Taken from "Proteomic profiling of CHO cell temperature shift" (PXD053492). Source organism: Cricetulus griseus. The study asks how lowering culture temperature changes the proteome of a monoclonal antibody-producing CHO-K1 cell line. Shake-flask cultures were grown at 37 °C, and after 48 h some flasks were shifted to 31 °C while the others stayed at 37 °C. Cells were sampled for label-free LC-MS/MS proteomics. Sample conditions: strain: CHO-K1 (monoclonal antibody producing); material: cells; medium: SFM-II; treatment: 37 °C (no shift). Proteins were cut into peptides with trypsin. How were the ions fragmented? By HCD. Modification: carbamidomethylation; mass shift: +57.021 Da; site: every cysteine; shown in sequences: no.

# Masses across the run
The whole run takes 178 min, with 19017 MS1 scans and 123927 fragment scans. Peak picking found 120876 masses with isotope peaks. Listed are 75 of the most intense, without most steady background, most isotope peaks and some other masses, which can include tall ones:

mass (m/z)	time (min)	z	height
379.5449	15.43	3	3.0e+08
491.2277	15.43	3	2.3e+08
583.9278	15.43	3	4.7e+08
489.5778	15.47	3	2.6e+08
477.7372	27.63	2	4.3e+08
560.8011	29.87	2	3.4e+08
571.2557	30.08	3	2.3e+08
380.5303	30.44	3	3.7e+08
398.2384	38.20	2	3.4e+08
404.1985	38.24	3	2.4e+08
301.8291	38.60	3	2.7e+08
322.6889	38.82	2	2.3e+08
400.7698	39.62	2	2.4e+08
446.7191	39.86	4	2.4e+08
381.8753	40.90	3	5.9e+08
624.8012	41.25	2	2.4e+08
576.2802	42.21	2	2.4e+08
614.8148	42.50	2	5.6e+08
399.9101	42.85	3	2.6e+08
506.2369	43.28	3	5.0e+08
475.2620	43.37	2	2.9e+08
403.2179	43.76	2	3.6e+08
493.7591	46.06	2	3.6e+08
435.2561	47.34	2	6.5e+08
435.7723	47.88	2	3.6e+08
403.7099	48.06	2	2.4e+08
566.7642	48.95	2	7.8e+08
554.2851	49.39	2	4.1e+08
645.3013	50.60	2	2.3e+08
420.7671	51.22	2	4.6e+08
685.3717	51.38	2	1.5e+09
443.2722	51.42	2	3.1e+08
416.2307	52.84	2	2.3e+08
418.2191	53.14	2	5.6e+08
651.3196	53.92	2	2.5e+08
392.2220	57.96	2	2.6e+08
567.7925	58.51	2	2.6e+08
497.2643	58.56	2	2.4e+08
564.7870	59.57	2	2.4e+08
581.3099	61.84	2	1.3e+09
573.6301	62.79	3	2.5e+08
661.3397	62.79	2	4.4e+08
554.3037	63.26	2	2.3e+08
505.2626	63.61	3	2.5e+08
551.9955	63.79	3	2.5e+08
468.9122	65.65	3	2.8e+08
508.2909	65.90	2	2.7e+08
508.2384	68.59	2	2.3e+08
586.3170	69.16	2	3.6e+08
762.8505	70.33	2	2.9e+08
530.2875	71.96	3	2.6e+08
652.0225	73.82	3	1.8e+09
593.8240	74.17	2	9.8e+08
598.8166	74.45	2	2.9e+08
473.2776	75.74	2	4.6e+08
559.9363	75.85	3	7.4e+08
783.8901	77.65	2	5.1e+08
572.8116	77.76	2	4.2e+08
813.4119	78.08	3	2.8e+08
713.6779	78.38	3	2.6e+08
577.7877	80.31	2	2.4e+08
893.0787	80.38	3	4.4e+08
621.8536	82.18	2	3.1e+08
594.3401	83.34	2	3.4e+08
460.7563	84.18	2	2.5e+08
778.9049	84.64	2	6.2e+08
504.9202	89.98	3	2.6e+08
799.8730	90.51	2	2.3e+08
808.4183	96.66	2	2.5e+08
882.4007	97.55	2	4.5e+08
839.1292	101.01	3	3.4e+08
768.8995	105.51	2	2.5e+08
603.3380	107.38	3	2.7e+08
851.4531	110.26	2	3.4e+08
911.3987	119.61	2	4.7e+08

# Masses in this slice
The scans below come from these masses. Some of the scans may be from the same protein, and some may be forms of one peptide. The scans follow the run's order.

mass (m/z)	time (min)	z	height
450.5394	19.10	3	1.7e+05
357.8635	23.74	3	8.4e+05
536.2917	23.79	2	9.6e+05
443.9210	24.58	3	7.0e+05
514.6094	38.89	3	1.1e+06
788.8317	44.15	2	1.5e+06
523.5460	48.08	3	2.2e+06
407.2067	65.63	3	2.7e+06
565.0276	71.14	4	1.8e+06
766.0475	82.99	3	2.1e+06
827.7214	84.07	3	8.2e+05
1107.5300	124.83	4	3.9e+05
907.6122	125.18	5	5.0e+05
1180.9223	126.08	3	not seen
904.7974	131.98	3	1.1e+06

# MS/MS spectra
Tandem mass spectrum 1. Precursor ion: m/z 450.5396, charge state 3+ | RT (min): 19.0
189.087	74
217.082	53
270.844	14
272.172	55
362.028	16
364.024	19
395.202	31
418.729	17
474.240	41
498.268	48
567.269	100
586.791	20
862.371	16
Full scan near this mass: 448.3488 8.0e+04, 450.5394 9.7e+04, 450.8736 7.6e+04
Leading candidate: SEGESAGPHPEPR, probable, 90%
Fragment ions:
- 567.269: y11 2+
- 189.087: a2
- 272.172: y2
- 217.082: b2
- 498.268: y4
- 474.240: y9 2+
- 395.202: y7 2+

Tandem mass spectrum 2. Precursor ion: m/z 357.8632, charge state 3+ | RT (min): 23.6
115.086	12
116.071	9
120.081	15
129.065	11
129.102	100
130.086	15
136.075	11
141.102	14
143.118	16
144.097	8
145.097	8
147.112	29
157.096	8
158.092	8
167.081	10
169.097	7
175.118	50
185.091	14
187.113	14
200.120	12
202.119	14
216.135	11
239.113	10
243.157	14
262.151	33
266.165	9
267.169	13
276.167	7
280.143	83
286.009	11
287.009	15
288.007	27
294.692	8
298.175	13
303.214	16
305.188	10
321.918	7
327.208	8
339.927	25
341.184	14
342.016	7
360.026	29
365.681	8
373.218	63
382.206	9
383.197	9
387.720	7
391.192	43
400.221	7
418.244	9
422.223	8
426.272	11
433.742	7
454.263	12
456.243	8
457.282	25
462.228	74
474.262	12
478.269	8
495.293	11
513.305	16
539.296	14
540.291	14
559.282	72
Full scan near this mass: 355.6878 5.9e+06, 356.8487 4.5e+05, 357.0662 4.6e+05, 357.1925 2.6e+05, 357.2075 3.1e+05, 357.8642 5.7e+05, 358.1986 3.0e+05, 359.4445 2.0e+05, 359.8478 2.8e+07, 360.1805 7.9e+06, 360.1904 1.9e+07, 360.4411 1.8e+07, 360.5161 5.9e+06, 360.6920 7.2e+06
Leading candidate: SKPSLPAESR, secure, 99%
Fragment ions:
- 280.143: y5 2+
- 462.228: y4
- 559.282: y5
- 175.118: y1
- 391.192: y3
- 262.151: y2
- 513.305: b5
- 298.175: internal PSL
- 495.293: b5-H2O
- 216.135: b2
- 426.272: internal KPSL
- 382.206: b4-H2O
- 383.197: b4-NH3
- 157.096: b3 2+
- 158.092: y1-NH3
- 400.221: b4

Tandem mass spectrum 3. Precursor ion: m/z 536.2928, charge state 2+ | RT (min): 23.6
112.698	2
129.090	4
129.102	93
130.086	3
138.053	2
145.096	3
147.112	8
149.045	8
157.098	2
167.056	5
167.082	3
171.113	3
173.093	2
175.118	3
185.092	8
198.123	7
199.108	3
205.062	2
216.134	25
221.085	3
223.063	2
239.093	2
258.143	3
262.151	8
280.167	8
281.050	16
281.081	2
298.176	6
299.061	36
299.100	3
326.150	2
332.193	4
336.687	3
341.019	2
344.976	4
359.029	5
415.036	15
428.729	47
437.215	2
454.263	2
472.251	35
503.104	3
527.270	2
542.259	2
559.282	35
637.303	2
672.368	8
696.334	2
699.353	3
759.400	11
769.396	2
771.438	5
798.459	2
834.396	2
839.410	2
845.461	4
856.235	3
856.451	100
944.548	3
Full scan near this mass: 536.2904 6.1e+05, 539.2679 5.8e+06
The same neutral mass as scan 2, in a different charge state and at about the same time. The peaks in common include that scan's b2, y1, y2 and y5.
Leading candidate: SKPSLPAESR, secure, 99%
Fragment ions:
- 856.451: y8
- 428.729: y8 2+
- 559.282: y5
- 216.134: b2
- 759.400: y7
- 672.368: y6
- 280.167: internal PSL-H2O
- 185.092: internal PS
- 262.151: y2
- 198.123: b2-H2O
- 298.176: internal PSL
- 332.193: b7-H2O 2+
- 199.108: b2-NH3
- 167.082: internal PS-H2O
- 336.687: y6 2+
- 175.118: y1
- 157.098: internal PS-CO
- 542.259: y5-NH3

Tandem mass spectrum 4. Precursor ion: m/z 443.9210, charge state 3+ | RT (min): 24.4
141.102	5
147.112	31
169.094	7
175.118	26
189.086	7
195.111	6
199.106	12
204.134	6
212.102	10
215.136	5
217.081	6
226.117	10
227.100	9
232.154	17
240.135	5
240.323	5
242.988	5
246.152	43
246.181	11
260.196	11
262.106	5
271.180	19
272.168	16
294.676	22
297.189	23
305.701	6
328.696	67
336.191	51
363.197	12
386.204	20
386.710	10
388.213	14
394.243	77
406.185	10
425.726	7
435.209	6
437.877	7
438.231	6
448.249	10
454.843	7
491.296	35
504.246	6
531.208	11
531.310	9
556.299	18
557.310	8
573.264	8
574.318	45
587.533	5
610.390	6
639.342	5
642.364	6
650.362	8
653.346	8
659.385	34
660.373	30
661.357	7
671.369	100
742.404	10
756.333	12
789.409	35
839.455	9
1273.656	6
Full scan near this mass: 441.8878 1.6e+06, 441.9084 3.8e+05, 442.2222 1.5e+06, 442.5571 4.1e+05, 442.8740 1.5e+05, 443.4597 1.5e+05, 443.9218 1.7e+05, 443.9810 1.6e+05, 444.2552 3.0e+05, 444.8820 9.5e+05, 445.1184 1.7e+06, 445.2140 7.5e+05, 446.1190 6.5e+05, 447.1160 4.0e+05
Leading candidate: KPAPPPAPPQTTK, secure, 99%
Fragment ions:
- 671.369: y6
- 394.243: b4
- 336.191: y6 2+
- 574.318: y5
- 246.152: b5 2+
- 491.296: b5
- 659.385: b7
- 147.112: y1
- 297.189: b3
- 294.676: b6 2+
- 363.197: y7-NH3 2+
- 226.117: internal PQ
- 742.404: y7
- 839.455: y8
- 557.310: internal PPPAPP
- 642.364: b7-NH3
- 195.111: internal PP

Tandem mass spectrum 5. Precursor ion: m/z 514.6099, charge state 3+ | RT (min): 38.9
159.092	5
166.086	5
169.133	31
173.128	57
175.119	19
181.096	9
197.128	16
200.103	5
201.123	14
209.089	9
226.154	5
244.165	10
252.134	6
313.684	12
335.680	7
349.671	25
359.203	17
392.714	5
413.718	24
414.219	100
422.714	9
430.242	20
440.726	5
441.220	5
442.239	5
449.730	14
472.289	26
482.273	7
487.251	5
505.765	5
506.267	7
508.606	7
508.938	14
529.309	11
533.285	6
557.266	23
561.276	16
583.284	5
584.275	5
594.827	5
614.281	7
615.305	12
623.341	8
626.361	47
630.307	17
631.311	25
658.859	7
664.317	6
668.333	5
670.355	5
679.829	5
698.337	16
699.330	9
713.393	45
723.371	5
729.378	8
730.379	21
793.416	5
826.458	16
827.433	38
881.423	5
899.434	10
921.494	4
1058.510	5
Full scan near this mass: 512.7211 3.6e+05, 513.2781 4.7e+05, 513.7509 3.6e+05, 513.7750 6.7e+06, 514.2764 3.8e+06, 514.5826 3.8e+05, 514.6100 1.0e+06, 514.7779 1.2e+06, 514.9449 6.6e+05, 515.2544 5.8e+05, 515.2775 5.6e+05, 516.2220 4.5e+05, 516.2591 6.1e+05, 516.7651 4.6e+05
Leading candidate: QPAGPQHISPVAPSR, secure, 99%
Fragment ions:
- 626.361: y6
- 713.393: y7
- 349.671: b7-H2O 2+
- 430.242: y4
- 175.119: y1
- 359.203: y3
- 561.276: b6-H2O
- 698.337: b7-H2O
- 508.938: prec-NH3 3+
- 449.730: b9-H2O 2+
- 313.684: y6 2+
- 529.309: y5
- 899.434: b9-NH3
- 209.089: b2-NH3
- 623.341: y12 2+
- 658.859: y13 2+
- 482.273: y9 2+
- 508.606: prec-H2O 3+
- 594.827: y11 2+

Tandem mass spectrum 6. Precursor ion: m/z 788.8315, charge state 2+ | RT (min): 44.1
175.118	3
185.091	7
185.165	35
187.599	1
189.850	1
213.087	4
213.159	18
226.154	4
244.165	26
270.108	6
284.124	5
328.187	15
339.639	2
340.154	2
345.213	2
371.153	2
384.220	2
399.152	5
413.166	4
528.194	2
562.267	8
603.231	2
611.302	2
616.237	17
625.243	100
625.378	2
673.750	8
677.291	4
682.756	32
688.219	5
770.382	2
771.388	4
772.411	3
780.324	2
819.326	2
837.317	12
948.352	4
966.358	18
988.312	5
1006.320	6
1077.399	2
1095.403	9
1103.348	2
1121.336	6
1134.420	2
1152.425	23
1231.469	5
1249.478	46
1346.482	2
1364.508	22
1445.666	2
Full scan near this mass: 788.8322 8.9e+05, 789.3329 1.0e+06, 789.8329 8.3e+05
Leading candidate: LVDPGEECDCGTPK, secure, 99%
Fragment ions:
- 625.243: y11 2+
- 1249.478: y11
- 185.165: a2
- 682.756: y12 2+
- 244.165: y2
- 1152.425: y10
- 1364.508: y12
- 966.358: y8
- 213.159: b2
- 616.237: y11-H2O 2+
- 328.187: b3
- 837.317: y7
- 1095.403: y9
- 562.267: y5
- 673.750: y12-H2O 2+
- 185.091: internal DP-CO
- 270.108: internal DPG
- 399.152: internal DPGE
- 284.124: internal PGE
- 688.219: internal PGEECD
- 1231.469: y11-H2O
- 213.087: internal DP
- 948.352: y8-H2O
- 677.291: y6
- 413.166: internal PGEE
- 226.154: y2-H2O
- 1346.482: y12-H2O
- 1134.420: y10-H2O
- 780.324: prec-NH3 2+
- 611.302: b6
- 1077.399: y9-H2O
- 384.220: y4-H2O
- 345.213: y3

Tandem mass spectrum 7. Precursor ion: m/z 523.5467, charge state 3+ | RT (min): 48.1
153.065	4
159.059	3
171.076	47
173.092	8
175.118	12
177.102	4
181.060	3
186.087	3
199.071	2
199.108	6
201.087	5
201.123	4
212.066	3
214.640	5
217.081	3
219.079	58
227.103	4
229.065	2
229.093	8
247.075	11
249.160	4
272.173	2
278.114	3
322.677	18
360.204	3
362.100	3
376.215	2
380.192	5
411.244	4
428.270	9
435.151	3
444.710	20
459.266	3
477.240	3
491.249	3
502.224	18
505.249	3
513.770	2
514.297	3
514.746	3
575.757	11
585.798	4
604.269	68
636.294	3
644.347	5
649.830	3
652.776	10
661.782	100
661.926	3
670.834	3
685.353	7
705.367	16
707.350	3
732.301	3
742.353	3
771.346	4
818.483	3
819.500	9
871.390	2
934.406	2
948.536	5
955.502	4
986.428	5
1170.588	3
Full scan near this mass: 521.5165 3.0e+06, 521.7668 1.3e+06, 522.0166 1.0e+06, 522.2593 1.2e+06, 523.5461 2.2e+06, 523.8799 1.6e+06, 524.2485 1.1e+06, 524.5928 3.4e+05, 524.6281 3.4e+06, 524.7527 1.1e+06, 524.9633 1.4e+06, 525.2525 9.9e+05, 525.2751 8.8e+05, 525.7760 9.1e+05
Leading candidate: DMDGFDEDSEPRR, secure, 99%
Fragment ions:
- 661.782: y11 2+
- 604.269: y10 2+
- 219.079: a2
- 444.710: y7 2+
- 322.677: y5 2+
- 502.224: y8 2+
- 175.118: y1
- 247.075: b2
- 575.757: y9 2+
- 652.776: y11-H2O 2+
- 428.270: y3
- 199.108: internal EP-CO
- 644.347: y5
- 986.428: y8-NH3
- 214.640: y3 2+
- 380.192: y6 2+
- 227.103: internal EP
- 411.244: y3-NH3
- 435.151: internal DGFD
- 362.100: b3
- 742.353: y6-NH3
- 217.081: internal SE
- 871.390: y7-NH3
- 229.065: b2-H2O
- 199.071: internal SE-H2O

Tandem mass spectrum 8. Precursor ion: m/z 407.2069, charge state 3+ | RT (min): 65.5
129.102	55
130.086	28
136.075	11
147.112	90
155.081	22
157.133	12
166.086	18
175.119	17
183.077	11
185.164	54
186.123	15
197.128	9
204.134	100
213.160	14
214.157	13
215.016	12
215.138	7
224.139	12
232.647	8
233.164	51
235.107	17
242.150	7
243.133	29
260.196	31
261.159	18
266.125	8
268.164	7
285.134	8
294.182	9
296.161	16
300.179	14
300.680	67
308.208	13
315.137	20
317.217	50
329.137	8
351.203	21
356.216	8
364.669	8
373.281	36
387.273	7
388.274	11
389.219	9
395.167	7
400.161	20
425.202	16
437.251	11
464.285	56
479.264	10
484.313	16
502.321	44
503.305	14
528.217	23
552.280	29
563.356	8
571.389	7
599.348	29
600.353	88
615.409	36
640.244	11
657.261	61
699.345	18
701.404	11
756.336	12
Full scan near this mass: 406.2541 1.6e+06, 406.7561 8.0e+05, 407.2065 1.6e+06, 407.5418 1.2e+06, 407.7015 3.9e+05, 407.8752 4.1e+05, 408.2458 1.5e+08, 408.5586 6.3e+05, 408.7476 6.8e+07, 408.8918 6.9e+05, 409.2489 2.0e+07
Leading candidate: DFHQEVFLGK, secure, 99%
Fragment ions:
- 204.134: y2
- 147.112: y1
- 657.261: b5
- 464.285: y4
- 129.102: y1-H2O
- 317.217: y3
- 130.086: y1-NH3
- 528.217: b4
- 400.161: b3
- 235.107: a2
- 186.123: y2-H2O
- 756.336: b6
- 640.244: b5-NH3
- 479.264: y8 2+
- 232.647: y4 2+
- 563.356: y5
- 329.137: b5 2+
- 395.167: internal HQE

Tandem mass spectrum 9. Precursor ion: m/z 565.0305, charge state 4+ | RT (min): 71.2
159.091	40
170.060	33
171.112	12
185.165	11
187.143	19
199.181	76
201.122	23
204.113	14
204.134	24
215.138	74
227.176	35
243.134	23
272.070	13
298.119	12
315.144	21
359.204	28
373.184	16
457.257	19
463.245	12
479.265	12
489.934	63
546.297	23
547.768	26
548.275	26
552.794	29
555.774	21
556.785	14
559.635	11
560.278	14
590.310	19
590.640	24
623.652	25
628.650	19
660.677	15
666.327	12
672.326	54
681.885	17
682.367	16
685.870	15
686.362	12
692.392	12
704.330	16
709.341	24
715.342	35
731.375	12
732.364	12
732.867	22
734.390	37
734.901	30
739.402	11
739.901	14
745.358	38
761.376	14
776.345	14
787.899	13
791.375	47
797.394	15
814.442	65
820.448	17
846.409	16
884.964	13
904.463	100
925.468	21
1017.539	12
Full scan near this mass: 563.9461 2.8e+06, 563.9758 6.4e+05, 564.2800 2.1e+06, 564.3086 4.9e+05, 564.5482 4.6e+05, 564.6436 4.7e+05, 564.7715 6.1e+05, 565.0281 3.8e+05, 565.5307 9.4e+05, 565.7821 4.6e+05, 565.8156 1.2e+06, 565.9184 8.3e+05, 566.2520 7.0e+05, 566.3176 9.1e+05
Leading candidate: LEMDGHLNKDFHQEVFLGK, secure, 99%
Fragment ions:
- 215.138: a2
- 672.326: y17 3+
- 715.342: y18 3+
- 552.794: y9 2+
- 204.134: y2
- 590.640: y15 3+ 13C
- 243.134: b2
- 628.650: y16 3+
- 590.310: y15 3+
- 820.448: y7
- 704.330: b18 3+
- 884.964: y15 2+
- 479.265: y8 2+
- 692.392: y6
- 731.375: y12 2+

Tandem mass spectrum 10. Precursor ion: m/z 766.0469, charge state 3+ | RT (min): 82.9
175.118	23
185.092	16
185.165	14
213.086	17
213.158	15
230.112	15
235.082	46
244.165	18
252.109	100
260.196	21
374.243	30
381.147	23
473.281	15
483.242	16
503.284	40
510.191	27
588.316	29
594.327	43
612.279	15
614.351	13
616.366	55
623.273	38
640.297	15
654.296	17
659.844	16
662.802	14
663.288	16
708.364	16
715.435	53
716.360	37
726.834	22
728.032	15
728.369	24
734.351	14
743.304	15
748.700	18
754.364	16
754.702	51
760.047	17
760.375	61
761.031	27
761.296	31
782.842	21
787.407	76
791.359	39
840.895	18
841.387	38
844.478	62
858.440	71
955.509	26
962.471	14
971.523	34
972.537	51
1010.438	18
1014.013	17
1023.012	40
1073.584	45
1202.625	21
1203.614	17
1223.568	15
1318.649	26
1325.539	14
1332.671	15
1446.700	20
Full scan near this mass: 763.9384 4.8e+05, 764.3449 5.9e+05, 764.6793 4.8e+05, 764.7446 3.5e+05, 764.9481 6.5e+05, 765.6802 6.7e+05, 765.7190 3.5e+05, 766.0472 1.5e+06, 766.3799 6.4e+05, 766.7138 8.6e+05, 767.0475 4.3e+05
Leading candidate: NHEELKVDEETQEVLENLK, secure, 99%
Fragment ions:
- 252.109: b2
- 844.478: y7
- 760.375: prec-NH3 3+
- 616.366: y5
- 715.435: y6
- 972.537: y8
- 235.082: b2-NH3
- 1073.584: y9
- 1023.012: y17 2+
- 503.284: y4
- 791.359: b13 2+
- 623.273: b5
- 374.243: y3
- 510.191: b4
- 955.509: y8-NH3
- 728.369: y18 3+ 13C
- 381.147: b3
- 726.834: b12 2+
- 782.842: b13-NH3 2+
- 260.196: y2
- 1202.625: y10
- 1446.700: y12
- 840.895: b14 2+
- 760.047: prec-H2O 3+
- 654.296: b11-NH3 2+
- 1014.013: y17-H2O 2+
- 483.242: b8 2+
- 213.158: internal VL
- 612.279: b10 2+
- 1223.568: b10
- 728.032: y18 3+
- 230.112: internal TQ
- 185.165: internal VL-CO
- 662.802: b11 2+
- 734.351: b6-NH3

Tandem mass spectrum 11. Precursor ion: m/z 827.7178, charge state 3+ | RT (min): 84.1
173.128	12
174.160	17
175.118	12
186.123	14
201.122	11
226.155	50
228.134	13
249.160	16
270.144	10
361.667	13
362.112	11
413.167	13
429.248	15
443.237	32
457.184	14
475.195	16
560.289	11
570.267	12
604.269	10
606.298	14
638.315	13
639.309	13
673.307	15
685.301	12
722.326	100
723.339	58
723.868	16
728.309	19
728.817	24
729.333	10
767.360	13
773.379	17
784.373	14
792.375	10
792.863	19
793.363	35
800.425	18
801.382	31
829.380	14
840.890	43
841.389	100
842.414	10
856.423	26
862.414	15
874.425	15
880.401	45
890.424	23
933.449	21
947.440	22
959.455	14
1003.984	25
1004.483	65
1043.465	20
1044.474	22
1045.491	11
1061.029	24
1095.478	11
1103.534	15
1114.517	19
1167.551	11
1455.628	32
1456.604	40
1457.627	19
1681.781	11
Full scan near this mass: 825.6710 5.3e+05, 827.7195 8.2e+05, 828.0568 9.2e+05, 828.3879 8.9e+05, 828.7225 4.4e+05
Leading candidate: GGSCLLNVPKPDEAYSAPFCGNK, secure, 99%
Fragment ions:
- 722.326: y6
- 880.401: y8
- 840.890: y15 2+
- 793.363: y7
- 1455.628: y13
- 801.382: b8
- 1003.984: y18 2+
- 728.817: y13 2+ 13C
- 890.424: y16 2+
- 1044.474: y9 13C
- 947.440: y17 2+
- 1043.465: y9
- 792.863: b15-NH3 2+
- 1114.517: y10
- 728.309: y13 2+
- 475.195: b5
- 784.373: b8-NH3
- 457.184: b5-H2O
- 361.667: y6 2+
- 638.315: internal PKPDEA
- 413.167: internal PDEA
- 685.301: b7-NH3
- 570.267: b6-H2O
- 362.112: b4
- 792.375: y14 2+

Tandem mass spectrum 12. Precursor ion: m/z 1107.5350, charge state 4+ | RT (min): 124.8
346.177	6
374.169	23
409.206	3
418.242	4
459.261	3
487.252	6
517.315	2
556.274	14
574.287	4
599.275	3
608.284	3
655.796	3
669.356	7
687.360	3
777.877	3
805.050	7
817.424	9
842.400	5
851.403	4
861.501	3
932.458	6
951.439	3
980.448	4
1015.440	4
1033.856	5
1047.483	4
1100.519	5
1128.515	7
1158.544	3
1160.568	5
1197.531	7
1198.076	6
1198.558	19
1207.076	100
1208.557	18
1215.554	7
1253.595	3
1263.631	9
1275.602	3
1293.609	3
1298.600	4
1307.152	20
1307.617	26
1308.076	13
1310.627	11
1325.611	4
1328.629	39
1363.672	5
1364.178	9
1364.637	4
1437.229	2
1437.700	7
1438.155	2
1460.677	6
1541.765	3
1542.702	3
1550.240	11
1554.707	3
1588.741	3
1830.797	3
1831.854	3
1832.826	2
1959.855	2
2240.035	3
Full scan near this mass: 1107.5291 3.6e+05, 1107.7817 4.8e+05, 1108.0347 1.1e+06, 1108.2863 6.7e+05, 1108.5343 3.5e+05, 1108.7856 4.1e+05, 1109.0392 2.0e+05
Leading candidate: DLDQDGDKQLSLPEFISLPVGTVENQQGQDIDDNWVKDR, secure, 99%
Fragment ions:
- 1207.076: y21 2+
- 1328.629: b12
- 374.169: internal PEF
- 1307.152: y23 2+
- 1198.558: y21-NH3 2+
- 1550.240: y27 2+
- 1310.627: b12-H2O
- 1364.178: y24 2+ 13C
- 817.424: y6
- 1263.631: y22 2+
- 1128.515: b10
- 805.050: y21 3+
- 1215.554: b11
- 1197.531: b11-H2O
- 1460.677: y12
- 1198.076: y21-H2O 2+
- 932.458: y7
- 1160.568: y9
- 1100.519: y19-NH3 2+
- 1363.672: y24 2+
- 1033.856: y27 3+
- 842.400: b15-H2O 2+
- 574.287: internal PEFIS
- 1047.483: y8
- 1298.600: y23-NH3 2+
- 418.242: y3
- 1015.440: b9
- 980.448: y16 2+
- 851.403: b15 2+
- 1158.544: y20 2+
- 777.877: b14 2+
- 1554.707: b14
- 1588.741: y13
- 1275.602: y10
- 599.275: b11-H2O 2+
- 608.284: b11 2+
- 1541.765: y27-NH3 2+
- 1959.855: y16
- 1437.229: y25 2+
- 517.315: y4

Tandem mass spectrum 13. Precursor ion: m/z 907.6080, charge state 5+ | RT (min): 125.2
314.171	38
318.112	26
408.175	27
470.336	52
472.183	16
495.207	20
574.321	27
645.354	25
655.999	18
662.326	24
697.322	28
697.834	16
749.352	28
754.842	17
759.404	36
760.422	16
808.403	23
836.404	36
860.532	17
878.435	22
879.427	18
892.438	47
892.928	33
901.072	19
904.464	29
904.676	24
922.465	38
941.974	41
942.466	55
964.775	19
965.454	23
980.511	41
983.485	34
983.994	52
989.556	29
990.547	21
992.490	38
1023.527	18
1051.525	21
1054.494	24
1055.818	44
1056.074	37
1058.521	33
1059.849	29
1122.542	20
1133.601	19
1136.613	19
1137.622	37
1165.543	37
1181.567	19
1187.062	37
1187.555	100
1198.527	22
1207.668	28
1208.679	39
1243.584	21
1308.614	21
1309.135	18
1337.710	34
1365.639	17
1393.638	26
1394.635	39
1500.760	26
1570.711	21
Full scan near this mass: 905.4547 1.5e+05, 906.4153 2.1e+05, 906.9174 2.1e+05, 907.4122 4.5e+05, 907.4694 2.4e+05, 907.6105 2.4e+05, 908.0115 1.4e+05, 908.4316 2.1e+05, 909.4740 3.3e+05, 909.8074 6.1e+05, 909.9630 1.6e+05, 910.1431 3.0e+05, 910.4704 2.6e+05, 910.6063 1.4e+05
Leading candidate: RKEFEELIDSNHDGIVTMEELEN(deam)YMDPMNEYNALNEAK selected as M+2, favoured, 75%; else RKEFEELIDSNHDGIVTMEELENYMDPMNEYNALNEAK selected as M+3, outside chance, 5%; else RKEFEELIDSN(deam)HDGIVTMEELENYMDPMNEYNALNEAK selected as M+2, outside chance, 5%
The extra dalton could be deamidation or an isotope peak.
Fragment ions (best match):
- 1187.555: b20 2+ 13C
- 983.994: b17-NH3 2+
- 892.438: b15 2+
- 941.974: b16 2+
- 1394.635: y12 13C
- 922.465: y8
- 992.490: b17 2+
- 314.171: y6-H2O 2+
- 1187.062: b20 2+
- 1165.543: y10
- 759.404: y7
- 983.485: b17-H2O 2+
- 904.464: y8-H2O
- 697.322: y12 2+
- 574.321: y5
- 1393.638: y12
- 645.354: y6
- 1051.525: y9
- 1243.584: b21 2+
- 1122.542: b19 2+
- 754.842: y13 2+
- 1365.639: b23 2+

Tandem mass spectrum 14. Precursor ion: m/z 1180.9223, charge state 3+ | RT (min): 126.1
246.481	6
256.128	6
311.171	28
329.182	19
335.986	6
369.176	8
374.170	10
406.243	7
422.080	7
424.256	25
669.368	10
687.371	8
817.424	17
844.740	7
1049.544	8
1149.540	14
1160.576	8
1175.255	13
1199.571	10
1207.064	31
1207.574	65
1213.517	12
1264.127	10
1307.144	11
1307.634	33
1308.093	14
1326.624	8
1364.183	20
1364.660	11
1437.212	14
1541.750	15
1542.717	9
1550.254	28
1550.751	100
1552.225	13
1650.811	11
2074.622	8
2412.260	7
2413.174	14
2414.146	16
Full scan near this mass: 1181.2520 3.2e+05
Compared with scan 12, the neutral mass is about 886.37 Da lighter. The peaks in common include that scan's y6, y9, y21 2+, y23 2+, y25 2+ and y27 2+. Moved by the same mass: that scan's b11 to 329.182 (b3 here).
Leading candidate: QLSLPEFISLPVGTVENQQGQDIDDNWVKDR, uncertain, 60%
Fragment ions:
- 1207.574: y21 2+ 13C
- 1307.634: y23 2+ 13C
- 1207.064: y21 2+
- 311.171: b3-H2O
- 1550.254: y27 2+
- 424.256: b4-H2O
- 329.182: b3
- 817.424: y6
- 1541.750: y27-NH3 2+
- 1149.540: y20-H2O 2+
- 1437.212: y25 2+
- 2413.174: y21
- 1175.255: prec-NH3 3+
- 1307.144: y23 2+
- 374.170: internal PEF
- 687.371: internal PEFISL
- 1160.576: y9

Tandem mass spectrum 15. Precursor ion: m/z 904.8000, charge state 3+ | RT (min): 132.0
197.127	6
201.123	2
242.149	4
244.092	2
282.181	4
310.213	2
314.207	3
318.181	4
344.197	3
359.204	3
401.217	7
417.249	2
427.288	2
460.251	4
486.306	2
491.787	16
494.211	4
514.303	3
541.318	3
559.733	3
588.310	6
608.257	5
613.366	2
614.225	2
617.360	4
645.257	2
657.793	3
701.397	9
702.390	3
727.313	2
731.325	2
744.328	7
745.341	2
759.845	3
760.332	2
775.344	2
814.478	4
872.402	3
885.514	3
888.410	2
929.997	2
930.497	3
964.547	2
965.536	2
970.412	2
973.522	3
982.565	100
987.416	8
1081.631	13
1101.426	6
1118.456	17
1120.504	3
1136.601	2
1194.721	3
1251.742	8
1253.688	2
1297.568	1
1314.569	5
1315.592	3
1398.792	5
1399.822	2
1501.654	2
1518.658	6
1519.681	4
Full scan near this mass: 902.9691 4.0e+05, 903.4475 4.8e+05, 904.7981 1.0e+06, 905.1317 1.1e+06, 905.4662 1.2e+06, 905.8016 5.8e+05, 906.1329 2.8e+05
Leading candidate: LQCENVQDMPVFGIVPAIIQTPSR, secure, 99%
Fragment ions:
- 982.565: y9
- 1118.456: b9
- 491.787: y9 2+
- 1081.631: y10
- 701.397: y6
- 987.416: b8
- 1251.742: y12
- 401.217: internal PVFG
- 744.328: b6
- 1518.658: b13
- 588.310: y5
- 197.127: internal PV
- 1101.426: b9-NH3
- 1314.569: b11
- 1398.792: y13
- 814.478: y7
- 242.149: b2
- 282.181: internal PAI
- 617.360: y12-H2O 2+
- 318.181: internal FGI
- 460.251: y4
- 344.197: internal PVF
- 514.303: internal PVFGI
- 885.514: y8
- 1194.721: y11
- 872.402: b7
- 359.204: y3
- 541.318: y10 2+
- 417.249: internal VFGI
- 613.366: internal PVFGIV
- 964.547: y9-H2O
- 310.213: internal IVP
- 645.257: b5
- 727.313: b6-NH3
- 1501.654: b13-NH3
- 244.092: internal EN
- 965.536: y9-NH3
- 1297.568: b11-NH3

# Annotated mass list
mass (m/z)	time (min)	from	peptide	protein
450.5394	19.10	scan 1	SEGESAGPHPEPR	Srsf4
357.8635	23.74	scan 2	SKPSLPAESR	Srsf4
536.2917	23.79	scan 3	SKPSLPAESR	Srsf4
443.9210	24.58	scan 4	KPAPPPAPPQTTK	Zc3h18
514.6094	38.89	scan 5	QPAGPQHISPVAPSR	ADAM metallopeptidase domain 9 (A0A8C2N4U5)
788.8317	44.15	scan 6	LVDPGEECDCGTPK	ADAM metallopeptidase domain 9 (A0A8C2N4U5)
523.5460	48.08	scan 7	DMDGFDEDSEPRR	45 kDa calcium-binding protein (A0A061IKQ5)
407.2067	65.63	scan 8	DFHQEVFLGK	45 kDa calcium-binding protein (A0A061IKQ5)
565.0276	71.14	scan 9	LEMDGHLNKDFHQEVFLGK	45 kDa calcium-binding protein (A0A061IKQ5)
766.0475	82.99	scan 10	NHEELKVDEETQEVLENLK	45 kDa calcium-binding protein (A0A061IKQ5)
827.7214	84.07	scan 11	GGSCLLNVPKPDEAYSAPFCGNK	ADAM metallopeptidase domain 9 (A0A8C2N4U5)
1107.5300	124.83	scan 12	DLDQDGDKQLSLPEFISLPVGTVENQQGQDIDDNWVKDR	45 kDa calcium-binding protein (A0A061IKQ5)
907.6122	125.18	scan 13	RKEFEELIDSNHDGIVTMEELEN(deam)YMDPMNEYNALNEAK selected as M+2 (uncertain)	45 kDa calcium-binding protein (A0A061IKQ5)
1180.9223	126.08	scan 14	QLSLPEFISLPVGTVENQQGQDIDDNWVKDR (uncertain)	45 kDa calcium-binding protein (A0A061IKQ5), if the peptide is right
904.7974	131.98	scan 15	LQCENVQDMPVFGIVPAIIQTPSR	ADAM metallopeptidase domain 9 (A0A8C2N4U5)

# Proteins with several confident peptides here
- Scans 1, 2 and 3: 2 peptides of Serine and arginine-rich splicing factor 4 (Srsf4, A0A8C2MTP7). These scans cover residues 426-438 and 447-456 of its 491 residues.
- Scans 5, 6, 11 and 15: 4 peptides of ADAM metallopeptidase domain 9 (A0A8C2N4U5). These scans cover residues 398-434, 573-596 and 765-779 of its 842 residues.
- Scans 7, 8, 9, 10, 12 and 13: 6 peptides of 45 kDa calcium-binding protein (H671_2g6108, A0A061IKQ5). These scans cover residues 66-97, 215-233 and 276-352 of its 394 residues. Scan 14 may belong here too.